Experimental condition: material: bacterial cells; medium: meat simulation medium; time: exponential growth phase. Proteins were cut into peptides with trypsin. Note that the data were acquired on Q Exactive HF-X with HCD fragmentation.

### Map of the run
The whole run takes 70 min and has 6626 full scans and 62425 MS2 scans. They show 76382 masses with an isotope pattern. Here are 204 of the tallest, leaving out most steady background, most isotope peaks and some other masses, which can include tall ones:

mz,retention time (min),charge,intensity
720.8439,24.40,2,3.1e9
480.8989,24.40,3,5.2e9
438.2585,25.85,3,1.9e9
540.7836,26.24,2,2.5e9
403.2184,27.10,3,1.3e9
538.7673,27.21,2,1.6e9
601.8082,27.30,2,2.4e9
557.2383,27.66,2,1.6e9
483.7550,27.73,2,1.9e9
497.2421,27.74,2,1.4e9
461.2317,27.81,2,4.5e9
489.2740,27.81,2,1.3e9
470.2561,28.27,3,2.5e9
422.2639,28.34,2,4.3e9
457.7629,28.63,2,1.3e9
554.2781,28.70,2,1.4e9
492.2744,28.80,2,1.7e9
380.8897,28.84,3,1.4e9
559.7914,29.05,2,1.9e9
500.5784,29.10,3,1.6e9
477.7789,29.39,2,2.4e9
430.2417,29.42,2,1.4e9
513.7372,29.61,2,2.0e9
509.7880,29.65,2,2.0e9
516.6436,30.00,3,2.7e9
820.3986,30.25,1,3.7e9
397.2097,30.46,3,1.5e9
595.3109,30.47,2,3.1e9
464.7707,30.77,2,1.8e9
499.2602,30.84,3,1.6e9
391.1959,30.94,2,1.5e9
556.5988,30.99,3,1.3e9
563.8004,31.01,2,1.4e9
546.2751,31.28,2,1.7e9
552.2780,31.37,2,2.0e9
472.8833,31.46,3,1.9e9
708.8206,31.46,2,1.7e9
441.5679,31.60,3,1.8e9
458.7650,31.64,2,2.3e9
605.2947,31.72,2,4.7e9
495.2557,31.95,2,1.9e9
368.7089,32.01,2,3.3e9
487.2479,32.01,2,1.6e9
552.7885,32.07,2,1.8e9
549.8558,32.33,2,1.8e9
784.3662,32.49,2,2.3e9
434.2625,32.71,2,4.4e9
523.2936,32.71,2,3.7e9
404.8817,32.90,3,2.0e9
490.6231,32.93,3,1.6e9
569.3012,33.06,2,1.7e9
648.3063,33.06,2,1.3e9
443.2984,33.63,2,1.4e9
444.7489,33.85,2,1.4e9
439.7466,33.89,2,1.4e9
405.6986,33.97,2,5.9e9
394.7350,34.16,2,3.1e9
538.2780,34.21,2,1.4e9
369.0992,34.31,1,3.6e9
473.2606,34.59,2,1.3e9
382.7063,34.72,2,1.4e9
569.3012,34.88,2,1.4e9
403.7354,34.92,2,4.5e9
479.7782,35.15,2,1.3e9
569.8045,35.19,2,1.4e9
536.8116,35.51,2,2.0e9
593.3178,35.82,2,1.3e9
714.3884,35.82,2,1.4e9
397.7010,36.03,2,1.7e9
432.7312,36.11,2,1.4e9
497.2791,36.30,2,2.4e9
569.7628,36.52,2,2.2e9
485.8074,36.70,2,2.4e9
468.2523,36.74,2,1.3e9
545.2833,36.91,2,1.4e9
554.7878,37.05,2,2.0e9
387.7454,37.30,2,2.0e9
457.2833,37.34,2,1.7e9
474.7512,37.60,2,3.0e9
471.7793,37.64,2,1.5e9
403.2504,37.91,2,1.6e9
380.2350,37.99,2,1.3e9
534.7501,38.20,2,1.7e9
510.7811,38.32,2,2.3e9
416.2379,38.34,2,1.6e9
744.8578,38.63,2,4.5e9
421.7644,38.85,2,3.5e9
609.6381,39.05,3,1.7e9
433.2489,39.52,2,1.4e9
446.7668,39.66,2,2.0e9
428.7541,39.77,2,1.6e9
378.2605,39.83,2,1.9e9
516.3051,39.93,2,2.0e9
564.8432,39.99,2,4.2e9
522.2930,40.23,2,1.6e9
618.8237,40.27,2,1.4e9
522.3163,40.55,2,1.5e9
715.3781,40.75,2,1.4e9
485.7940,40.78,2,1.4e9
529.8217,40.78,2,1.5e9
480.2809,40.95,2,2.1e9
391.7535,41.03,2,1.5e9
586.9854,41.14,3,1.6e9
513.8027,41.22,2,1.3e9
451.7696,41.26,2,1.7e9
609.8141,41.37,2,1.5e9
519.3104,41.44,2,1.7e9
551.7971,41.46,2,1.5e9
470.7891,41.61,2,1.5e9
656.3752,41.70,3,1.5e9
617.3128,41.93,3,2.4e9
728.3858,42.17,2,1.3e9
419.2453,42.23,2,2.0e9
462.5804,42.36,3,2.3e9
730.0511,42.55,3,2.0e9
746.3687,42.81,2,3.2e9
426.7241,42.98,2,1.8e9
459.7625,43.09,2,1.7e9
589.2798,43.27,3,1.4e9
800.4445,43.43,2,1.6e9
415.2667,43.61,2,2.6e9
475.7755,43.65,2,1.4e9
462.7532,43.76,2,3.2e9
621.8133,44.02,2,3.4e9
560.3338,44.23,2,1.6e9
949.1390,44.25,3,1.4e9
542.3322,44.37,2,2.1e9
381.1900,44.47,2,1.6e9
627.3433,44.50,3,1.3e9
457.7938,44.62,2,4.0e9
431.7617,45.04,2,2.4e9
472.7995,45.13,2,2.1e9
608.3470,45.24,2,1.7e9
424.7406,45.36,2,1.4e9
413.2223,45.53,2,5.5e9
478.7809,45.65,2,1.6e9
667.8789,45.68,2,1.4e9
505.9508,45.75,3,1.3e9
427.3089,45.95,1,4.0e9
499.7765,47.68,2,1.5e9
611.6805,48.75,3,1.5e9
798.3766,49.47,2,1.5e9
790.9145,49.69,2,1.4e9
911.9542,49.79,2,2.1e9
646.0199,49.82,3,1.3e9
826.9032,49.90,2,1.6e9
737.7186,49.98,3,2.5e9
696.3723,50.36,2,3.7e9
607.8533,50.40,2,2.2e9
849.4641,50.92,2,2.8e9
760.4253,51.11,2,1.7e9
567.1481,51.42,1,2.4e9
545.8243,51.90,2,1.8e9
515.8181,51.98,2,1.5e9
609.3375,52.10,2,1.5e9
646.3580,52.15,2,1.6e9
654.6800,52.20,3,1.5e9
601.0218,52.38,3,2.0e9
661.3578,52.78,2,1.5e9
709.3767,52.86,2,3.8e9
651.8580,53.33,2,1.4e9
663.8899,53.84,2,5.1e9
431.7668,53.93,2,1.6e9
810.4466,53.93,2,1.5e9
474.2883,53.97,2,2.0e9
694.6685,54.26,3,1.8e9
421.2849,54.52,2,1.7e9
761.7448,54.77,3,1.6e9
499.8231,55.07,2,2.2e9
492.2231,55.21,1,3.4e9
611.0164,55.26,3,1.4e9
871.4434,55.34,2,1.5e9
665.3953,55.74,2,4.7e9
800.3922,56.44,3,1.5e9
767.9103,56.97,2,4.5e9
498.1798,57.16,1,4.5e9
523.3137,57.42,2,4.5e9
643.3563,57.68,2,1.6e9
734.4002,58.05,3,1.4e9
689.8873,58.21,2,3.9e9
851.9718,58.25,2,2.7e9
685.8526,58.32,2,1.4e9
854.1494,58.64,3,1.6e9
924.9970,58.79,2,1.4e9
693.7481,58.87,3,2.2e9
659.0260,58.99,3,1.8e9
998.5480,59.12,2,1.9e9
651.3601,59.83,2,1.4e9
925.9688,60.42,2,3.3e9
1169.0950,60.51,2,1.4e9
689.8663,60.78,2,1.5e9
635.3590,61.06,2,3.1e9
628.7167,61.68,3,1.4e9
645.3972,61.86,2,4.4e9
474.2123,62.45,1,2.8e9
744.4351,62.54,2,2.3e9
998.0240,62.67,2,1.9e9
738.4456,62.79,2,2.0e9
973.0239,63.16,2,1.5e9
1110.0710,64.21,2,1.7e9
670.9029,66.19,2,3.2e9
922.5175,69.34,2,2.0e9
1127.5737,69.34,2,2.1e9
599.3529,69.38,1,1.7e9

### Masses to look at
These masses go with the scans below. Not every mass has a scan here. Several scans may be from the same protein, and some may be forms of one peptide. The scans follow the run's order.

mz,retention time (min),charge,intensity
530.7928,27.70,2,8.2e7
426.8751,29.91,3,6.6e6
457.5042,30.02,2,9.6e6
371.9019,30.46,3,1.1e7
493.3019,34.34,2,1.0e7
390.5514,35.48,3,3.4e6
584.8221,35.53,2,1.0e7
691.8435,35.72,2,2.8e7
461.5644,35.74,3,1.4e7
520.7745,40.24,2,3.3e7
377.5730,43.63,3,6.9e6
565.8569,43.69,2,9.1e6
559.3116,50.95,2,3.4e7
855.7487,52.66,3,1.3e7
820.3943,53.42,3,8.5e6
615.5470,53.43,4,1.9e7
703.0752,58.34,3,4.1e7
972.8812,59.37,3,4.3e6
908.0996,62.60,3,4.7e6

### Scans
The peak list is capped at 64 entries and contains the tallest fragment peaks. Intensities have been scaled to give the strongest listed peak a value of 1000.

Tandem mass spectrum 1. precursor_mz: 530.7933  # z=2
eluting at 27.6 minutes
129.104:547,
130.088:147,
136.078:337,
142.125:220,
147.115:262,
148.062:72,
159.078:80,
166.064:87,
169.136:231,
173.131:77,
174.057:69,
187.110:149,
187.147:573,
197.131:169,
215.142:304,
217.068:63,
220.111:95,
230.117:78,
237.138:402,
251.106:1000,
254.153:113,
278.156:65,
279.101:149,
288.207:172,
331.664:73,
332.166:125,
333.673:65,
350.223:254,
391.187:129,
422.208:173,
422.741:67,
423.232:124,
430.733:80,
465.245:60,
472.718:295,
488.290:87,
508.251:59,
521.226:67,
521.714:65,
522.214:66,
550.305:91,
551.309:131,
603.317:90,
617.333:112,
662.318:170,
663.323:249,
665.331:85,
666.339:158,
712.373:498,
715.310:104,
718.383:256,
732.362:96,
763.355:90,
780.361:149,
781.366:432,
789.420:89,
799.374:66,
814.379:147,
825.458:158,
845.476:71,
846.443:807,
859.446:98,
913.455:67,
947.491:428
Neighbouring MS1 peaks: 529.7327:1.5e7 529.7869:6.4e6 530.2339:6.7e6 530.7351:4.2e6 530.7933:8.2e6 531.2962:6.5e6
Plausible peptides:
1. ITGATENNLK, 99%
Fragment matches:
mz,ion
147.12,y1
488.29,y4
617.33,y5
718.38,y6
789.42,y7
846.44,y8
947.49,y9
215.14,b2
129.10,y1-H2O
130.09,y1-NH3
465.25,y9-H2O++
197.13,b2-H2O
254.15,b3-H2O
187.15,a2
230.12,internal-TGA

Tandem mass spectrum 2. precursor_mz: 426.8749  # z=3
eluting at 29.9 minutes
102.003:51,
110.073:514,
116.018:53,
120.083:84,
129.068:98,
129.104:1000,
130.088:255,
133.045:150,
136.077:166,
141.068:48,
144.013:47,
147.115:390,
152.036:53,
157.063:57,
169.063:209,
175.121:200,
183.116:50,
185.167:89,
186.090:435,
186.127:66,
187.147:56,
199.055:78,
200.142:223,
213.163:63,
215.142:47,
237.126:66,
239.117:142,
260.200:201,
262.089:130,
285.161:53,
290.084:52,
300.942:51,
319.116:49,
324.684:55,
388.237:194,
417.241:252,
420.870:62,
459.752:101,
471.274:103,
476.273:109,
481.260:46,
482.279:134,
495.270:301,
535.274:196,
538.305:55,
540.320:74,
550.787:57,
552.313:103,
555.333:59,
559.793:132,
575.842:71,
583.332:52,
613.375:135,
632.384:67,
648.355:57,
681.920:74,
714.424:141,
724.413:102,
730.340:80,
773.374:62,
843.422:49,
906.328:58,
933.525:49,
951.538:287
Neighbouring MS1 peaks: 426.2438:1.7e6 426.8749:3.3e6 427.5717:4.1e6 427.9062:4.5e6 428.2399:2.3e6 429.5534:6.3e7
Plausible peptides:
1. C[+57.0215]EAC[+57.0215]RGDGILK, 50%
2. C[+57.0215]EAC[+57.0215]RGDGIIK, 50%
The I/L forms fit the peaks equally well.
Fragment matches (first sequence):
mz,ion
147.12,y1
260.20,y2
187.15,y3++
459.75,y8++
495.27,y9++
559.79,y10++
290.08,b2
906.33,b8
129.10,y1-H2O
130.09,y1-NH3
550.79,y10-H2O++
133.05,a1
262.09,a2
420.87,precursor-H2O+++

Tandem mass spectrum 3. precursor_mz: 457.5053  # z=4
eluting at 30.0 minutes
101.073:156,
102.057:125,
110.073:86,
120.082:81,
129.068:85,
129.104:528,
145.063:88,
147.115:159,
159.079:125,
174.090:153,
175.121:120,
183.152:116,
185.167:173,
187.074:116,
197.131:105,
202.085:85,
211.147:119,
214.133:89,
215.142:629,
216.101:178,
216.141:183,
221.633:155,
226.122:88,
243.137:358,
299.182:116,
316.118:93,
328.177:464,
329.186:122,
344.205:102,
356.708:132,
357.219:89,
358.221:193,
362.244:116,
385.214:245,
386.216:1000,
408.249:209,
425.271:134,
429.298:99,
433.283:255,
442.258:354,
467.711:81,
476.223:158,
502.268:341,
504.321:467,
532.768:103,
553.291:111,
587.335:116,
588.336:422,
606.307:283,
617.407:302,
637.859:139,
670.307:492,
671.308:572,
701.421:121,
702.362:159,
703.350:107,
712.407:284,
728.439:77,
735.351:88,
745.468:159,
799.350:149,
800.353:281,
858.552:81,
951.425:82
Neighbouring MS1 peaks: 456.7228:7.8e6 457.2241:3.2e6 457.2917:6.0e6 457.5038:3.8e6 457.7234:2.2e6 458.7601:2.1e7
Plausible peptides: unassigned

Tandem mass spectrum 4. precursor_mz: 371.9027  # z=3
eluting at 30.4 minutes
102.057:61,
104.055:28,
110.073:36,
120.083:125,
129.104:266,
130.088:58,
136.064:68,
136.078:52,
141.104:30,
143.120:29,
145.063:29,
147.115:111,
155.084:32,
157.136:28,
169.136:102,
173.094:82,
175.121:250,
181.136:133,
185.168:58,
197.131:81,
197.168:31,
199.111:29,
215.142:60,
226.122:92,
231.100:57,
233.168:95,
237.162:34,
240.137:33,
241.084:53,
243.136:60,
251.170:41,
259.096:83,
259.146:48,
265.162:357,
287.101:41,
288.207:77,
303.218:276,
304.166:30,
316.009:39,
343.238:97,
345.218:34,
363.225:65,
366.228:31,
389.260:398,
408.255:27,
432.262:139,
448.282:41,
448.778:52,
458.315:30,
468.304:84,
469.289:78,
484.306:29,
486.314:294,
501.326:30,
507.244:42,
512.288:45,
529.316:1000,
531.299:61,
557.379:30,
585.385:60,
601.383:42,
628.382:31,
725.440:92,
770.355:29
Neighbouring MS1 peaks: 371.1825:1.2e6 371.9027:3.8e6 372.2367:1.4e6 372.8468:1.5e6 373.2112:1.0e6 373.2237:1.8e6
Plausible peptides:
1. KFIPVPEKR, 99%
Fragment matches:
mz,ion
175.12,y1
303.22,y2
432.26,y3
529.32,y4
265.16,y4++
628.38,y5
725.44,y6
363.23,y6++
389.26,b3
486.31,b4
585.39,b5
512.29,y4-NH3
259.15,b2-NH3
468.30,b4-H2O
469.29,b4-NH3
458.32,a4
366.23,precursor-NH3+++
169.14,internal-PV-CO
197.13,internal-PV
102.06,immonium E
120.08,immonium F

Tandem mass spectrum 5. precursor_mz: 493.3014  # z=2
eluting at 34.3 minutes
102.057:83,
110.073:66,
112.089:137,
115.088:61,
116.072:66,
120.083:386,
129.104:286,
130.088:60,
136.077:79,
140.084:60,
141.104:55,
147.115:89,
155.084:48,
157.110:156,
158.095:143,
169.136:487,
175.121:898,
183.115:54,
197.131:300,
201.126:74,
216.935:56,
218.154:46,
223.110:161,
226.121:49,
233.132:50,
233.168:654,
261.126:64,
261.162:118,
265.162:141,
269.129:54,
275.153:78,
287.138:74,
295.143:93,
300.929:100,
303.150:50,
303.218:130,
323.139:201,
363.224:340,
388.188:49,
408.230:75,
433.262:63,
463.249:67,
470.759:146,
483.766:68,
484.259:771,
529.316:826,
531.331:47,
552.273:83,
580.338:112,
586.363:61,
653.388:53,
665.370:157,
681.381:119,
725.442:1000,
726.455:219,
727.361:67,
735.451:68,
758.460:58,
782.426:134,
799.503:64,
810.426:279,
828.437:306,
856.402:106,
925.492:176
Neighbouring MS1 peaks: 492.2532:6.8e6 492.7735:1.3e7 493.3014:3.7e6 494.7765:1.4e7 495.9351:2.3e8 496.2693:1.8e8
Plausible peptides:
1. FIPVPEKR, 45%
Fragment matches:
mz,ion
175.12,y1
303.22,y2
529.32,y4
265.16,y4++
725.44,y6
363.22,y6++
261.16,b2
157.11,y1-H2O
158.10,y1-NH3
665.37,b6-H2O
233.17,a2
169.14,internal-PV-CO
197.13,internal-PV
102.06,immonium E
112.09,immonium R-NH3
120.08,immonium F
Likely co-fragmented peptide: RYIFTER/2 at m/z 492.77, with b3 433.26, b5 681.38, b6 810.43, y6 828.44

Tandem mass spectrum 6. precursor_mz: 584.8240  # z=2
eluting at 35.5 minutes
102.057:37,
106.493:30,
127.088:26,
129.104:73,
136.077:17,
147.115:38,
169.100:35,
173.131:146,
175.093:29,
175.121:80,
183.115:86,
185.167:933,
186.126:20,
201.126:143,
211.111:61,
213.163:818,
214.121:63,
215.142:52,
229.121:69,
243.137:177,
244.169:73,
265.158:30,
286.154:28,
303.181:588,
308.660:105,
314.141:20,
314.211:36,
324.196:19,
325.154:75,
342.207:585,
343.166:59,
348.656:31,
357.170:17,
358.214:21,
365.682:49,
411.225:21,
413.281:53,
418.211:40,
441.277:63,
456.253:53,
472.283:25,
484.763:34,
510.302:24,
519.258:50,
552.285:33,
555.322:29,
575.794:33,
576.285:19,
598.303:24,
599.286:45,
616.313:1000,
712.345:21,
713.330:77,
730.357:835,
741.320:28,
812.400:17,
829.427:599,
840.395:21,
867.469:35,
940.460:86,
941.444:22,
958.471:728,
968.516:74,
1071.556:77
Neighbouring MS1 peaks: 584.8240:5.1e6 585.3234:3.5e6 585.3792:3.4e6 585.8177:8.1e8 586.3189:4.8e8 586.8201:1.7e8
Plausible peptides:
1. SLTGDYLSGKK, 90%
Fragment matches:
mz,ion
147.12,y1
867.47,y8
968.52,y9
484.76,y9++
201.13,b2
129.10,y1-H2O
183.12,b2-H2O
173.13,a2
136.08,immonium Y
Likely co-fragmented peptide: VLEVNPTDQR/2 at m/z 585.82, with y1 175.12, b2 213.16, y2 303.18, b3 342.21, y3 418.21, b4 441.28, y4 519.26, b5 555.32, y5 616.31, y6 730.36, y7 829.43, y8 958.47, y9 1071.56

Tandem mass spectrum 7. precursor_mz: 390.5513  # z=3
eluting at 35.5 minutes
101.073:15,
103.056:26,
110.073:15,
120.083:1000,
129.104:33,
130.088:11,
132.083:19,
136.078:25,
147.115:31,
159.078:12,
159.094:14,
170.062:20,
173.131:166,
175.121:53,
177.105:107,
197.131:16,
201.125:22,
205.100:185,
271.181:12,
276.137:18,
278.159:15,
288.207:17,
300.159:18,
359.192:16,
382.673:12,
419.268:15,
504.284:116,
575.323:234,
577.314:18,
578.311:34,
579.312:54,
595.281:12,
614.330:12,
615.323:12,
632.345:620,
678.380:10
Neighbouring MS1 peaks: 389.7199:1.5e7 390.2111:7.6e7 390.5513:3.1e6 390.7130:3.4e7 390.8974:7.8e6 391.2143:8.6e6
Plausible peptides:
1. SLTGDYLSGKK as its M+1 isotope, 45%
Fragment matches:
mz,ion
147.12,y1
419.27,y4
201.13,b2
359.19,b4
130.09,y1-NH3
678.38,y6-NH3
173.13,a2
136.08,immonium Y

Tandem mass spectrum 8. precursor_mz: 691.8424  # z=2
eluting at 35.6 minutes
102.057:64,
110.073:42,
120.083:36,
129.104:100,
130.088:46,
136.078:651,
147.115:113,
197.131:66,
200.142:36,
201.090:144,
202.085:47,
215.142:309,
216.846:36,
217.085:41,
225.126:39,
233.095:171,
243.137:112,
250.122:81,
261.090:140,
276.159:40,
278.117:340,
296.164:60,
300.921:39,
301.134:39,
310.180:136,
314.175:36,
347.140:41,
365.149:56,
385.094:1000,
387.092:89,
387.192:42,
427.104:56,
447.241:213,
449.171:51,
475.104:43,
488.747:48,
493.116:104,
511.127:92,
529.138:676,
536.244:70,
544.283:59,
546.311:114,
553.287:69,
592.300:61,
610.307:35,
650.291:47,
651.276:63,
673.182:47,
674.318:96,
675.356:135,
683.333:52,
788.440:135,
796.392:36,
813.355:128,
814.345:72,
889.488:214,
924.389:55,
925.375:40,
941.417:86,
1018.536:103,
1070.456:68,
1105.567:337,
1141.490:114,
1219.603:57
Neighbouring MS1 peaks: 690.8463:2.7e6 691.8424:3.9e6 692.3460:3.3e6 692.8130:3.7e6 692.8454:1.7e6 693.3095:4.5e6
Plausible peptides:
1. YNSETLEVHYK, 99%
Fragment matches:
mz,ion
147.12,y1
310.18,y2
447.24,y3
546.31,y4
675.36,y5
788.44,y6
889.49,y7
1018.54,y8
1105.57,y9
553.29,y9++
1219.60,y10
610.31,y10++
278.12,b2
365.15,b3
129.10,y1-H2O
130.09,y1-NH3
544.28,y9-H2O++
261.09,b2-NH3
347.14,b3-H2O
250.12,a2
683.33,precursor-NH3++
197.13,internal-TL-H2O
202.09,internal-NS
215.14,internal-TL
217.09,internal-SE
301.13,internal-HY
102.06,immonium E
110.07,immonium H
136.08,immonium Y
Likely co-fragmented peptide: ELAEQYNMEEK/2 at m/z 692.32, with b2 243.14, y2 276.16, b3 314.18, y4 536.24, y5 650.29, y6 813.36, y7 941.42, y8 1070.46, y9 1141.49

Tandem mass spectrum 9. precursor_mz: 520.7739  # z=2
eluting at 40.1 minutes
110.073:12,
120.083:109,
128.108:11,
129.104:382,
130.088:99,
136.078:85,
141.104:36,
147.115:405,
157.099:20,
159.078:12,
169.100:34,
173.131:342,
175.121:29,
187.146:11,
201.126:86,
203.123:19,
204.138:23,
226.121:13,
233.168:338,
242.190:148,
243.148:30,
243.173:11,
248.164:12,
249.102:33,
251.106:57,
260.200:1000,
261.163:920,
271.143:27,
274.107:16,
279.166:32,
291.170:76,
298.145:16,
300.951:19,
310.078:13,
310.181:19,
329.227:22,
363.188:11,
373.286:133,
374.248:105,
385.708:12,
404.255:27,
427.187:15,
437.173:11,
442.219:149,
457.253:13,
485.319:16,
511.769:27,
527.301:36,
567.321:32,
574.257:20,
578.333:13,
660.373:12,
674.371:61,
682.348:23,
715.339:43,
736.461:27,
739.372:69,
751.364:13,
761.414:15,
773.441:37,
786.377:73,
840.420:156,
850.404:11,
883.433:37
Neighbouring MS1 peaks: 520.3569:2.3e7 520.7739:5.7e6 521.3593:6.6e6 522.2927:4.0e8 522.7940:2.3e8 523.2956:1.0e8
Relative to scan 6, this peptide measures about 128.10 Da lighter. Recurring here: scan 6's b2 and y1. Moved by the same mass: scan 6's y8 to 739.37 (y7 here), y9 to 840.42 (y8 here).
Plausible peptides:
1. SLTGDYLSGK, 99%
Fragment matches:
mz,ion
147.12,y1
204.14,y2
291.17,y3
404.26,y4
567.32,y5
682.35,y6
739.37,y7
840.42,y8
201.13,b2
129.10,y1-H2O
130.09,y1-NH3
173.13,a2
511.77,precursor-H2O++
274.11,internal-TGD
437.17,internal-TGDY
136.08,immonium Y

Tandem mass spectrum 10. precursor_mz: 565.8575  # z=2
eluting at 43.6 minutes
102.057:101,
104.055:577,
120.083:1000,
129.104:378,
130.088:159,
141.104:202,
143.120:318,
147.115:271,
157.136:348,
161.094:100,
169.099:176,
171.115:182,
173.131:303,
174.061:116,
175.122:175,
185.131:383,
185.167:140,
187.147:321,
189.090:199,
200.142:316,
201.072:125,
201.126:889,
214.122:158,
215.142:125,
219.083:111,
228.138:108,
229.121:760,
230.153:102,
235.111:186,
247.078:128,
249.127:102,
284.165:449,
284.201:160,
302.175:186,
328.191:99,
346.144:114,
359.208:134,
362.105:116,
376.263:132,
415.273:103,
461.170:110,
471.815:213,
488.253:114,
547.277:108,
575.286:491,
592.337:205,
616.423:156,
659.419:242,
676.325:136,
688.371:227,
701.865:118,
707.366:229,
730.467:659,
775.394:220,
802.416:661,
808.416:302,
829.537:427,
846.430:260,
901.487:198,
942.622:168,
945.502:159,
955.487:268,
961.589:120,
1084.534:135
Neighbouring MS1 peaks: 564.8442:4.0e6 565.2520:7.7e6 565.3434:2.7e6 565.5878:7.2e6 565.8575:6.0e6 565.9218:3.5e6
Plausible peptides:
1. STLVNSILKR, 99%
Fragment matches:
mz,ion
175.12,y1
616.42,y5
730.47,y6
829.54,y7
415.27,y7++
942.62,y8
471.82,y8++
189.09,b2
302.18,b3
284.17,b3-H2O
161.09,a2
Likely co-fragmented peptide: MDDFTEFTDSETKK/3 at m/z 565.26, with y1 147.12, b2 247.08, b3 362.11, y3 376.26, y5 592.34, y6 707.37, y7 808.42, y8 955.49, y9 1084.53

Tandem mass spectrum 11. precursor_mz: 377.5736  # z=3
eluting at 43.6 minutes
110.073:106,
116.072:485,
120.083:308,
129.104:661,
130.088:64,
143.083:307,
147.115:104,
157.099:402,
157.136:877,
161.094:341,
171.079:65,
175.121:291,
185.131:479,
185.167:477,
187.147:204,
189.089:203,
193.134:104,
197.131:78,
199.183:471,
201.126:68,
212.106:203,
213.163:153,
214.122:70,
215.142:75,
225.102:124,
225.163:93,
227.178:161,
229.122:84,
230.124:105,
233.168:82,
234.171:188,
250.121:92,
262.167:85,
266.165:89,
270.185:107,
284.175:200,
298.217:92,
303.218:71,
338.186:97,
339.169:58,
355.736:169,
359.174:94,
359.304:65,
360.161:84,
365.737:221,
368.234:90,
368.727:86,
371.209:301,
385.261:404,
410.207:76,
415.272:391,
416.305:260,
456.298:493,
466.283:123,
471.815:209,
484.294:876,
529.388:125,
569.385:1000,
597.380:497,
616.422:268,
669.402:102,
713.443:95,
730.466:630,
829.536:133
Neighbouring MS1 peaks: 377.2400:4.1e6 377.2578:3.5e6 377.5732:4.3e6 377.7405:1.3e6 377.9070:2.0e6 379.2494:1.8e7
The same neutral mass as scan 10, at another charge and at about the same time. Recurring here: scan 10's b2, y1, y5, y6, y7, y7++ and y8++.
Plausible peptides:
1. STLVNSILKR, 99%
Fragment matches:
mz,ion
175.12,y1
303.22,y2
416.31,y3
529.39,y4
616.42,y5
730.47,y6
365.74,y6++
829.54,y7
415.27,y7++
471.82,y8++
189.09,b2
713.44,y6-NH3
171.08,b2-H2O
161.09,a2
Likely co-fragmented peptide: ALLAPIR/2 at m/z 377.26, with b2 185.13, b3 298.22, y3 385.26, y4 456.30, y5 569.39

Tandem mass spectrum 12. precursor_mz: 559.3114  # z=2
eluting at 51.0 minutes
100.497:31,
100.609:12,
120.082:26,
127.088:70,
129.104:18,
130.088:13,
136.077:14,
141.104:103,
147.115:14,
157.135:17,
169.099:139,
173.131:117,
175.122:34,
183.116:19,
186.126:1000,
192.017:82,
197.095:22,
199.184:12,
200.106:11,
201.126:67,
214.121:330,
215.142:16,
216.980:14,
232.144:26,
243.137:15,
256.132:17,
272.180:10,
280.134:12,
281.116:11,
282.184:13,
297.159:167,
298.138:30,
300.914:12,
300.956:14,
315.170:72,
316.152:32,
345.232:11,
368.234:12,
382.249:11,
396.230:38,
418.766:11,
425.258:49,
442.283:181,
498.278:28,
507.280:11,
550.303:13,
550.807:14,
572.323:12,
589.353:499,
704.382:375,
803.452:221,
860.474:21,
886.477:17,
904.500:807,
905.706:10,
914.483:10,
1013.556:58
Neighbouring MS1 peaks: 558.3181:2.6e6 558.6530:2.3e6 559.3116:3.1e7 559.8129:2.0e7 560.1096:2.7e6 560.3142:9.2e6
Plausible peptides:
1. NVTVDFPLGR, 99%
Fragment matches:
mz,ion
175.12,y1
232.14,y2
345.23,y3
442.28,y4
589.35,y5
704.38,y6
803.45,y7
904.50,y8
214.12,b2
315.17,b3
886.48,b8
425.26,y4-NH3
572.32,y5-NH3
197.10,b2-NH3
297.16,b3-H2O
396.23,b4-H2O
186.13,a2
550.30,precursor-H2O++
173.13,internal-VT-CO
183.12,internal-VT-H2O
201.13,internal-VT
316.15,internal-TVD
120.08,immonium F
550.81,precursor-H2O++ iso1

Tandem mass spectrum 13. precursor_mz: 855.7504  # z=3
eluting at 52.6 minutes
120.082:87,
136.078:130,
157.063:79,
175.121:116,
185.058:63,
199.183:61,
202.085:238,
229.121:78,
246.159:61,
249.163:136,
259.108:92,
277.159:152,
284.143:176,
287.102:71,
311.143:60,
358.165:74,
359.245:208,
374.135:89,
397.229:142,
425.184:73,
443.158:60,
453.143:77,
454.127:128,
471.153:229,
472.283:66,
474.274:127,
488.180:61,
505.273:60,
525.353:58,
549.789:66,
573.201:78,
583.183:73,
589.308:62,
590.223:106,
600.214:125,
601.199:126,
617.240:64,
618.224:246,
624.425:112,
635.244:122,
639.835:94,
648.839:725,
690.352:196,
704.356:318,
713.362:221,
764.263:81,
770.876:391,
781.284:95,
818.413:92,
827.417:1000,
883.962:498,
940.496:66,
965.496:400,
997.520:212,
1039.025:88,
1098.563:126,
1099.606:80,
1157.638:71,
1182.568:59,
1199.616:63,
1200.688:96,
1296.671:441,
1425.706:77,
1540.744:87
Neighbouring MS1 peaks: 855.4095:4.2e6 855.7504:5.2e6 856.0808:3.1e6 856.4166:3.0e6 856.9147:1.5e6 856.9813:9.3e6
Plausible peptides:
1. SNGDNFYILDEPTTGLHTDDIAR as its M+1 isotope, 99%
Fragment matches:
mz,ion
175.12,y1
246.16,y2
359.25,y3
474.27,y4
589.31,y5
690.35,y6
827.42,y7
940.50,y8
997.52,y9
1098.56,y10
549.79,y10++
1199.62,y11
1296.67,y12
648.84,y12++
1425.71,y13
713.36,y13++
1540.74,y14
770.88,y14++
883.96,y16++
965.50,y17++
1039.03,y18++
202.09,b2
259.11,b3
374.14,b4
488.18,b5
635.24,b6
639.84,y12-H2O++
704.36,y13-H2O++
818.41,y15-H2O++
185.06,b2-NH3
471.15,b5-NH3
617.24,b6-H2O
618.22,b6-NH3
781.28,b7-NH3
229.12,internal-LD
249.16,internal-YI-CO
277.16,internal-YI
287.10,internal-NGD
311.14,internal-FY
358.17,internal-LDE
505.27,internal-YILD
120.08,immonium F
136.08,immonium Y

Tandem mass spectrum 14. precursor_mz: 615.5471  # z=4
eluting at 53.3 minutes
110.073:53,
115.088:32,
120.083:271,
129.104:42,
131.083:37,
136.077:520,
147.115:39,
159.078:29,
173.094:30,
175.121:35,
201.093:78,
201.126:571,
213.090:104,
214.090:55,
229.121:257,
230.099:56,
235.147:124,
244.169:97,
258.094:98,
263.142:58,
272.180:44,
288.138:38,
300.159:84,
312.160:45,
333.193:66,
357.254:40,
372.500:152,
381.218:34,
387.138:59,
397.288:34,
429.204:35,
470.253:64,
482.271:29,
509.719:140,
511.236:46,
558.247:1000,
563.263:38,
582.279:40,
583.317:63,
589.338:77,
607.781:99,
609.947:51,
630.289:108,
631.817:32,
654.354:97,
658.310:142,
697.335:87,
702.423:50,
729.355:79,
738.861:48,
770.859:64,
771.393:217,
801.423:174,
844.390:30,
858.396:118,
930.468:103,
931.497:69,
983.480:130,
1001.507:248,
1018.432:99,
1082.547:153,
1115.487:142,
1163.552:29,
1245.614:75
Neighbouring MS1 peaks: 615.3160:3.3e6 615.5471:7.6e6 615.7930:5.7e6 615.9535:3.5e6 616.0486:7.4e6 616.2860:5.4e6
Plausible peptides:
1. IEMHFLPDVYVPC[+57.0215]EVC[+57.0215]HGTR, 99%
Fragment matches:
mz,ion
175.12,y1
333.19,y3
470.25,y4
630.29,y5
729.36,y6
858.40,y7
1018.43,y8
509.72,y8++
1115.49,y9
558.25,y9++
372.50,y9+++
607.78,y10++
511.24,b4
658.31,b5
771.39,b6
983.48,b8
1082.55,b9
1245.61,b10
131.08,internal-GT-CO
159.08,internal-GT
201.13,internal-EV-CO
213.09,internal-PD
229.12,internal-EV
230.10,internal-PC[+57.0215]-CO
235.15,internal-VY-CO
258.09,internal-PC[+57.0215]
263.14,internal-VY
312.16,internal-PDV
387.14,internal-PC[+57.0215]E
110.07,immonium H
120.08,immonium F
136.08,immonium Y

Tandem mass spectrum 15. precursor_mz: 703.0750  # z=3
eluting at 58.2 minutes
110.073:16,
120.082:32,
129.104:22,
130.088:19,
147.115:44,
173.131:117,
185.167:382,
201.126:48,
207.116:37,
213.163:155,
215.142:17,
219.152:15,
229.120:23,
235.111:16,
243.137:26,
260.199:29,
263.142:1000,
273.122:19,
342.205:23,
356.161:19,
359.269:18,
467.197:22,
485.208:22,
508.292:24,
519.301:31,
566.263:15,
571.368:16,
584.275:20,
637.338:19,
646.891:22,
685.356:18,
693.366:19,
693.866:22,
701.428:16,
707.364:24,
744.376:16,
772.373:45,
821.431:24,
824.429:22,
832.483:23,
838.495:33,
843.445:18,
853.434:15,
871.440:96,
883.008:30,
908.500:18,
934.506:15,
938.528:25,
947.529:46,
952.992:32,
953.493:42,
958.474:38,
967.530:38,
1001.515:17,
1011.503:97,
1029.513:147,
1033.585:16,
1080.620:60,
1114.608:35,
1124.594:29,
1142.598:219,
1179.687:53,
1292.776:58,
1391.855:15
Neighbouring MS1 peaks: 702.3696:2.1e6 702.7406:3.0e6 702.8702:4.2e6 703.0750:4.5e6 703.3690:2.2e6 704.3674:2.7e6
Plausible peptides:
1. LVETGNTVLVIEHNLDVIK as its M+1 isotope, 99%
Fragment matches:
mz,ion
147.12,y1
260.20,y2
359.27,y3
701.43,y6
838.50,y7
967.53,y8
1080.62,y9
1179.69,y10
1292.78,y11
646.89,y11++
1391.86,y12
832.48,y15++
883.01,y16++
947.53,y17++
213.16,b2
342.21,b3
129.10,y1-H2O
130.09,y1-NH3
938.53,y17-H2O++
185.17,a2
273.12,internal-TGN
110.07,immonium H

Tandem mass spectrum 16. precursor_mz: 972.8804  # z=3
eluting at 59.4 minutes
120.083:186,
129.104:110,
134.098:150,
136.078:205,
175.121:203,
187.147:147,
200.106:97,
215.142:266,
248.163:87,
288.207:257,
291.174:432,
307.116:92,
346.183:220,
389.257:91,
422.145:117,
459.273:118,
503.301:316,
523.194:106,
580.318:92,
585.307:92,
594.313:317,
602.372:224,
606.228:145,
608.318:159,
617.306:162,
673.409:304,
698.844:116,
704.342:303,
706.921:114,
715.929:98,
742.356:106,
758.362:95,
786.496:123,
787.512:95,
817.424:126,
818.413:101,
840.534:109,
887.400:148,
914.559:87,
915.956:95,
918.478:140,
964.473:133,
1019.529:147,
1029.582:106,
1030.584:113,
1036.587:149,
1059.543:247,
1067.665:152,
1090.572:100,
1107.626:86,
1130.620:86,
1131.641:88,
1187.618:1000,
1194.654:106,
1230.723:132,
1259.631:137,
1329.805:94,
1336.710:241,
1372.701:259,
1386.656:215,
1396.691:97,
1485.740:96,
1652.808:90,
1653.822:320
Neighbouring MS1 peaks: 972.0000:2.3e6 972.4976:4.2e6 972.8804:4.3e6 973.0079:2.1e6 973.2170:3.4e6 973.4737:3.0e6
Plausible peptides:
1. KLATIVDVGLGYVTLGQPATTLSGGEAQR as its M+1 isotope, 90%
Fragment matches:
mz,ion
175.12,y1
617.31,y6
704.34,y7
817.42,y8
918.48,y9
1019.53,y10
1090.57,y11
1187.62,y12
594.31,y12++
1372.70,y14
840.53,b8
1067.67,b11
1230.72,b12
1329.81,b13
715.93,b14++
585.31,y12-H2O++
706.92,b14-H2O++
136.08,immonium Y

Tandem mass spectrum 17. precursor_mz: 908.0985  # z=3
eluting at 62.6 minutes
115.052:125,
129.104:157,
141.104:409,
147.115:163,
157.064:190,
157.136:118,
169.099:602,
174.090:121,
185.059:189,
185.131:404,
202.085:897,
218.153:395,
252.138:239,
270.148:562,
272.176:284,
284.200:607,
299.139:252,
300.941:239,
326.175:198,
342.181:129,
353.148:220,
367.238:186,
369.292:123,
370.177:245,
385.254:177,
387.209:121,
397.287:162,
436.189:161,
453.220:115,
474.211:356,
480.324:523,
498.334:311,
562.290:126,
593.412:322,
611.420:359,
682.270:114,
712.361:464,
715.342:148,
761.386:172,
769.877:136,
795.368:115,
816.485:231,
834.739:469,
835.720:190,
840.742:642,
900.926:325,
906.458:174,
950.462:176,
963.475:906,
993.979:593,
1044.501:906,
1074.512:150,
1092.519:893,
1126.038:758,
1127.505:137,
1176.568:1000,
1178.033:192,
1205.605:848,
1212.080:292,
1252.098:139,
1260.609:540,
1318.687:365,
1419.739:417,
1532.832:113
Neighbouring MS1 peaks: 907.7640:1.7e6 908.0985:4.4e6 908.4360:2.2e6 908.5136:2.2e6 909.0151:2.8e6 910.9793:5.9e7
Plausible peptides:
1. SNPATYTSVFDDMRDLFAQTNEAK as its M+1 isotope, 99%
Fragment matches:
mz,ion
147.12,y1
218.15,y2
562.29,y5
761.39,y7
712.36,y12++
769.88,y13++
900.93,y15++
950.46,y16++
993.98,y17++
1044.50,y18++
1126.04,y19++
1176.57,y20++
1212.08,y21++
1260.61,y22++
840.74,y22+++
202.09,b2
299.14,b3
370.18,b4
129.10,y1-H2O
1252.10,y22-NH3++
185.06,b2-NH3
353.15,b4-NH3
453.22,b5-H2O
174.09,a2
342.18,a4
252.14,internal-PAT-H2O
270.15,internal-PAT

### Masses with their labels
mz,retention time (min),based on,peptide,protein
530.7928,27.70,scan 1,ITGATENNLK,uvrA
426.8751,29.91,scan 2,C[+57.0215]EAC[+57.0215]RGDGILK (I or L uncertain),uvrA
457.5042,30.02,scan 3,no label,-
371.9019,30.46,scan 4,KFIPVPEKR,uvrA
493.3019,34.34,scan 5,FIPVPEKR (only a guess),"uvrA, if the peptide is right"
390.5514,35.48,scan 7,SLTGDYLSGKK as its M+1 isotope (only a guess),"uvrA, if the peptide is right"
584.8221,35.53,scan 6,SLTGDYLSGKK,uvrA
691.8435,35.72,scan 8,YNSETLEVHYK,uvrA
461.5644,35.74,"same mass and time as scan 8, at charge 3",YNSETLEVHYK,uvrA
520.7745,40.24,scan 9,SLTGDYLSGK,uvrA
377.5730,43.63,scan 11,STLVNSILKR,uvrA
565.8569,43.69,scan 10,STLVNSILKR,uvrA
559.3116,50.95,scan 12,NVTVDFPLGR,uvrA
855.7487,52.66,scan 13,SNGDNFYILDEPTTGLHTDDIAR as its M+1 isotope,uvrA
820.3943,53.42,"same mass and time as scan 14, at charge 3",IEMHFLPDVYVPC[+57.0215]EVC[+57.0215]HGTR,uvrA
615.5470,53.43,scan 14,IEMHFLPDVYVPC[+57.0215]EVC[+57.0215]HGTR,uvrA
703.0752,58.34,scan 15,LVETGNTVLVIEHNLDVIK as its M+1 isotope,uvrA
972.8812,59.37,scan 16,KLATIVDVGLGYVTLGQPATTLSGGEAQR as its M+1 isotope,uvrA
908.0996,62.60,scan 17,SNPATYTSVFDDMRDLFAQTNEAK as its M+1 isotope,uvrA

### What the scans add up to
- Scans 1, 2, 4, 6, 8, 9, 10, 11, 12, 13, 14, 15, 16 and 17: 13 peptides of UvrABC system protein A (uvrA, A0AAW9JU16). These scans cover residues 586-604, 614-633, 646-655, 697-720, 738-779, 807-835, 846-868 and 876-894 of its 949 residues. Scans 5 and 7 may belong here too.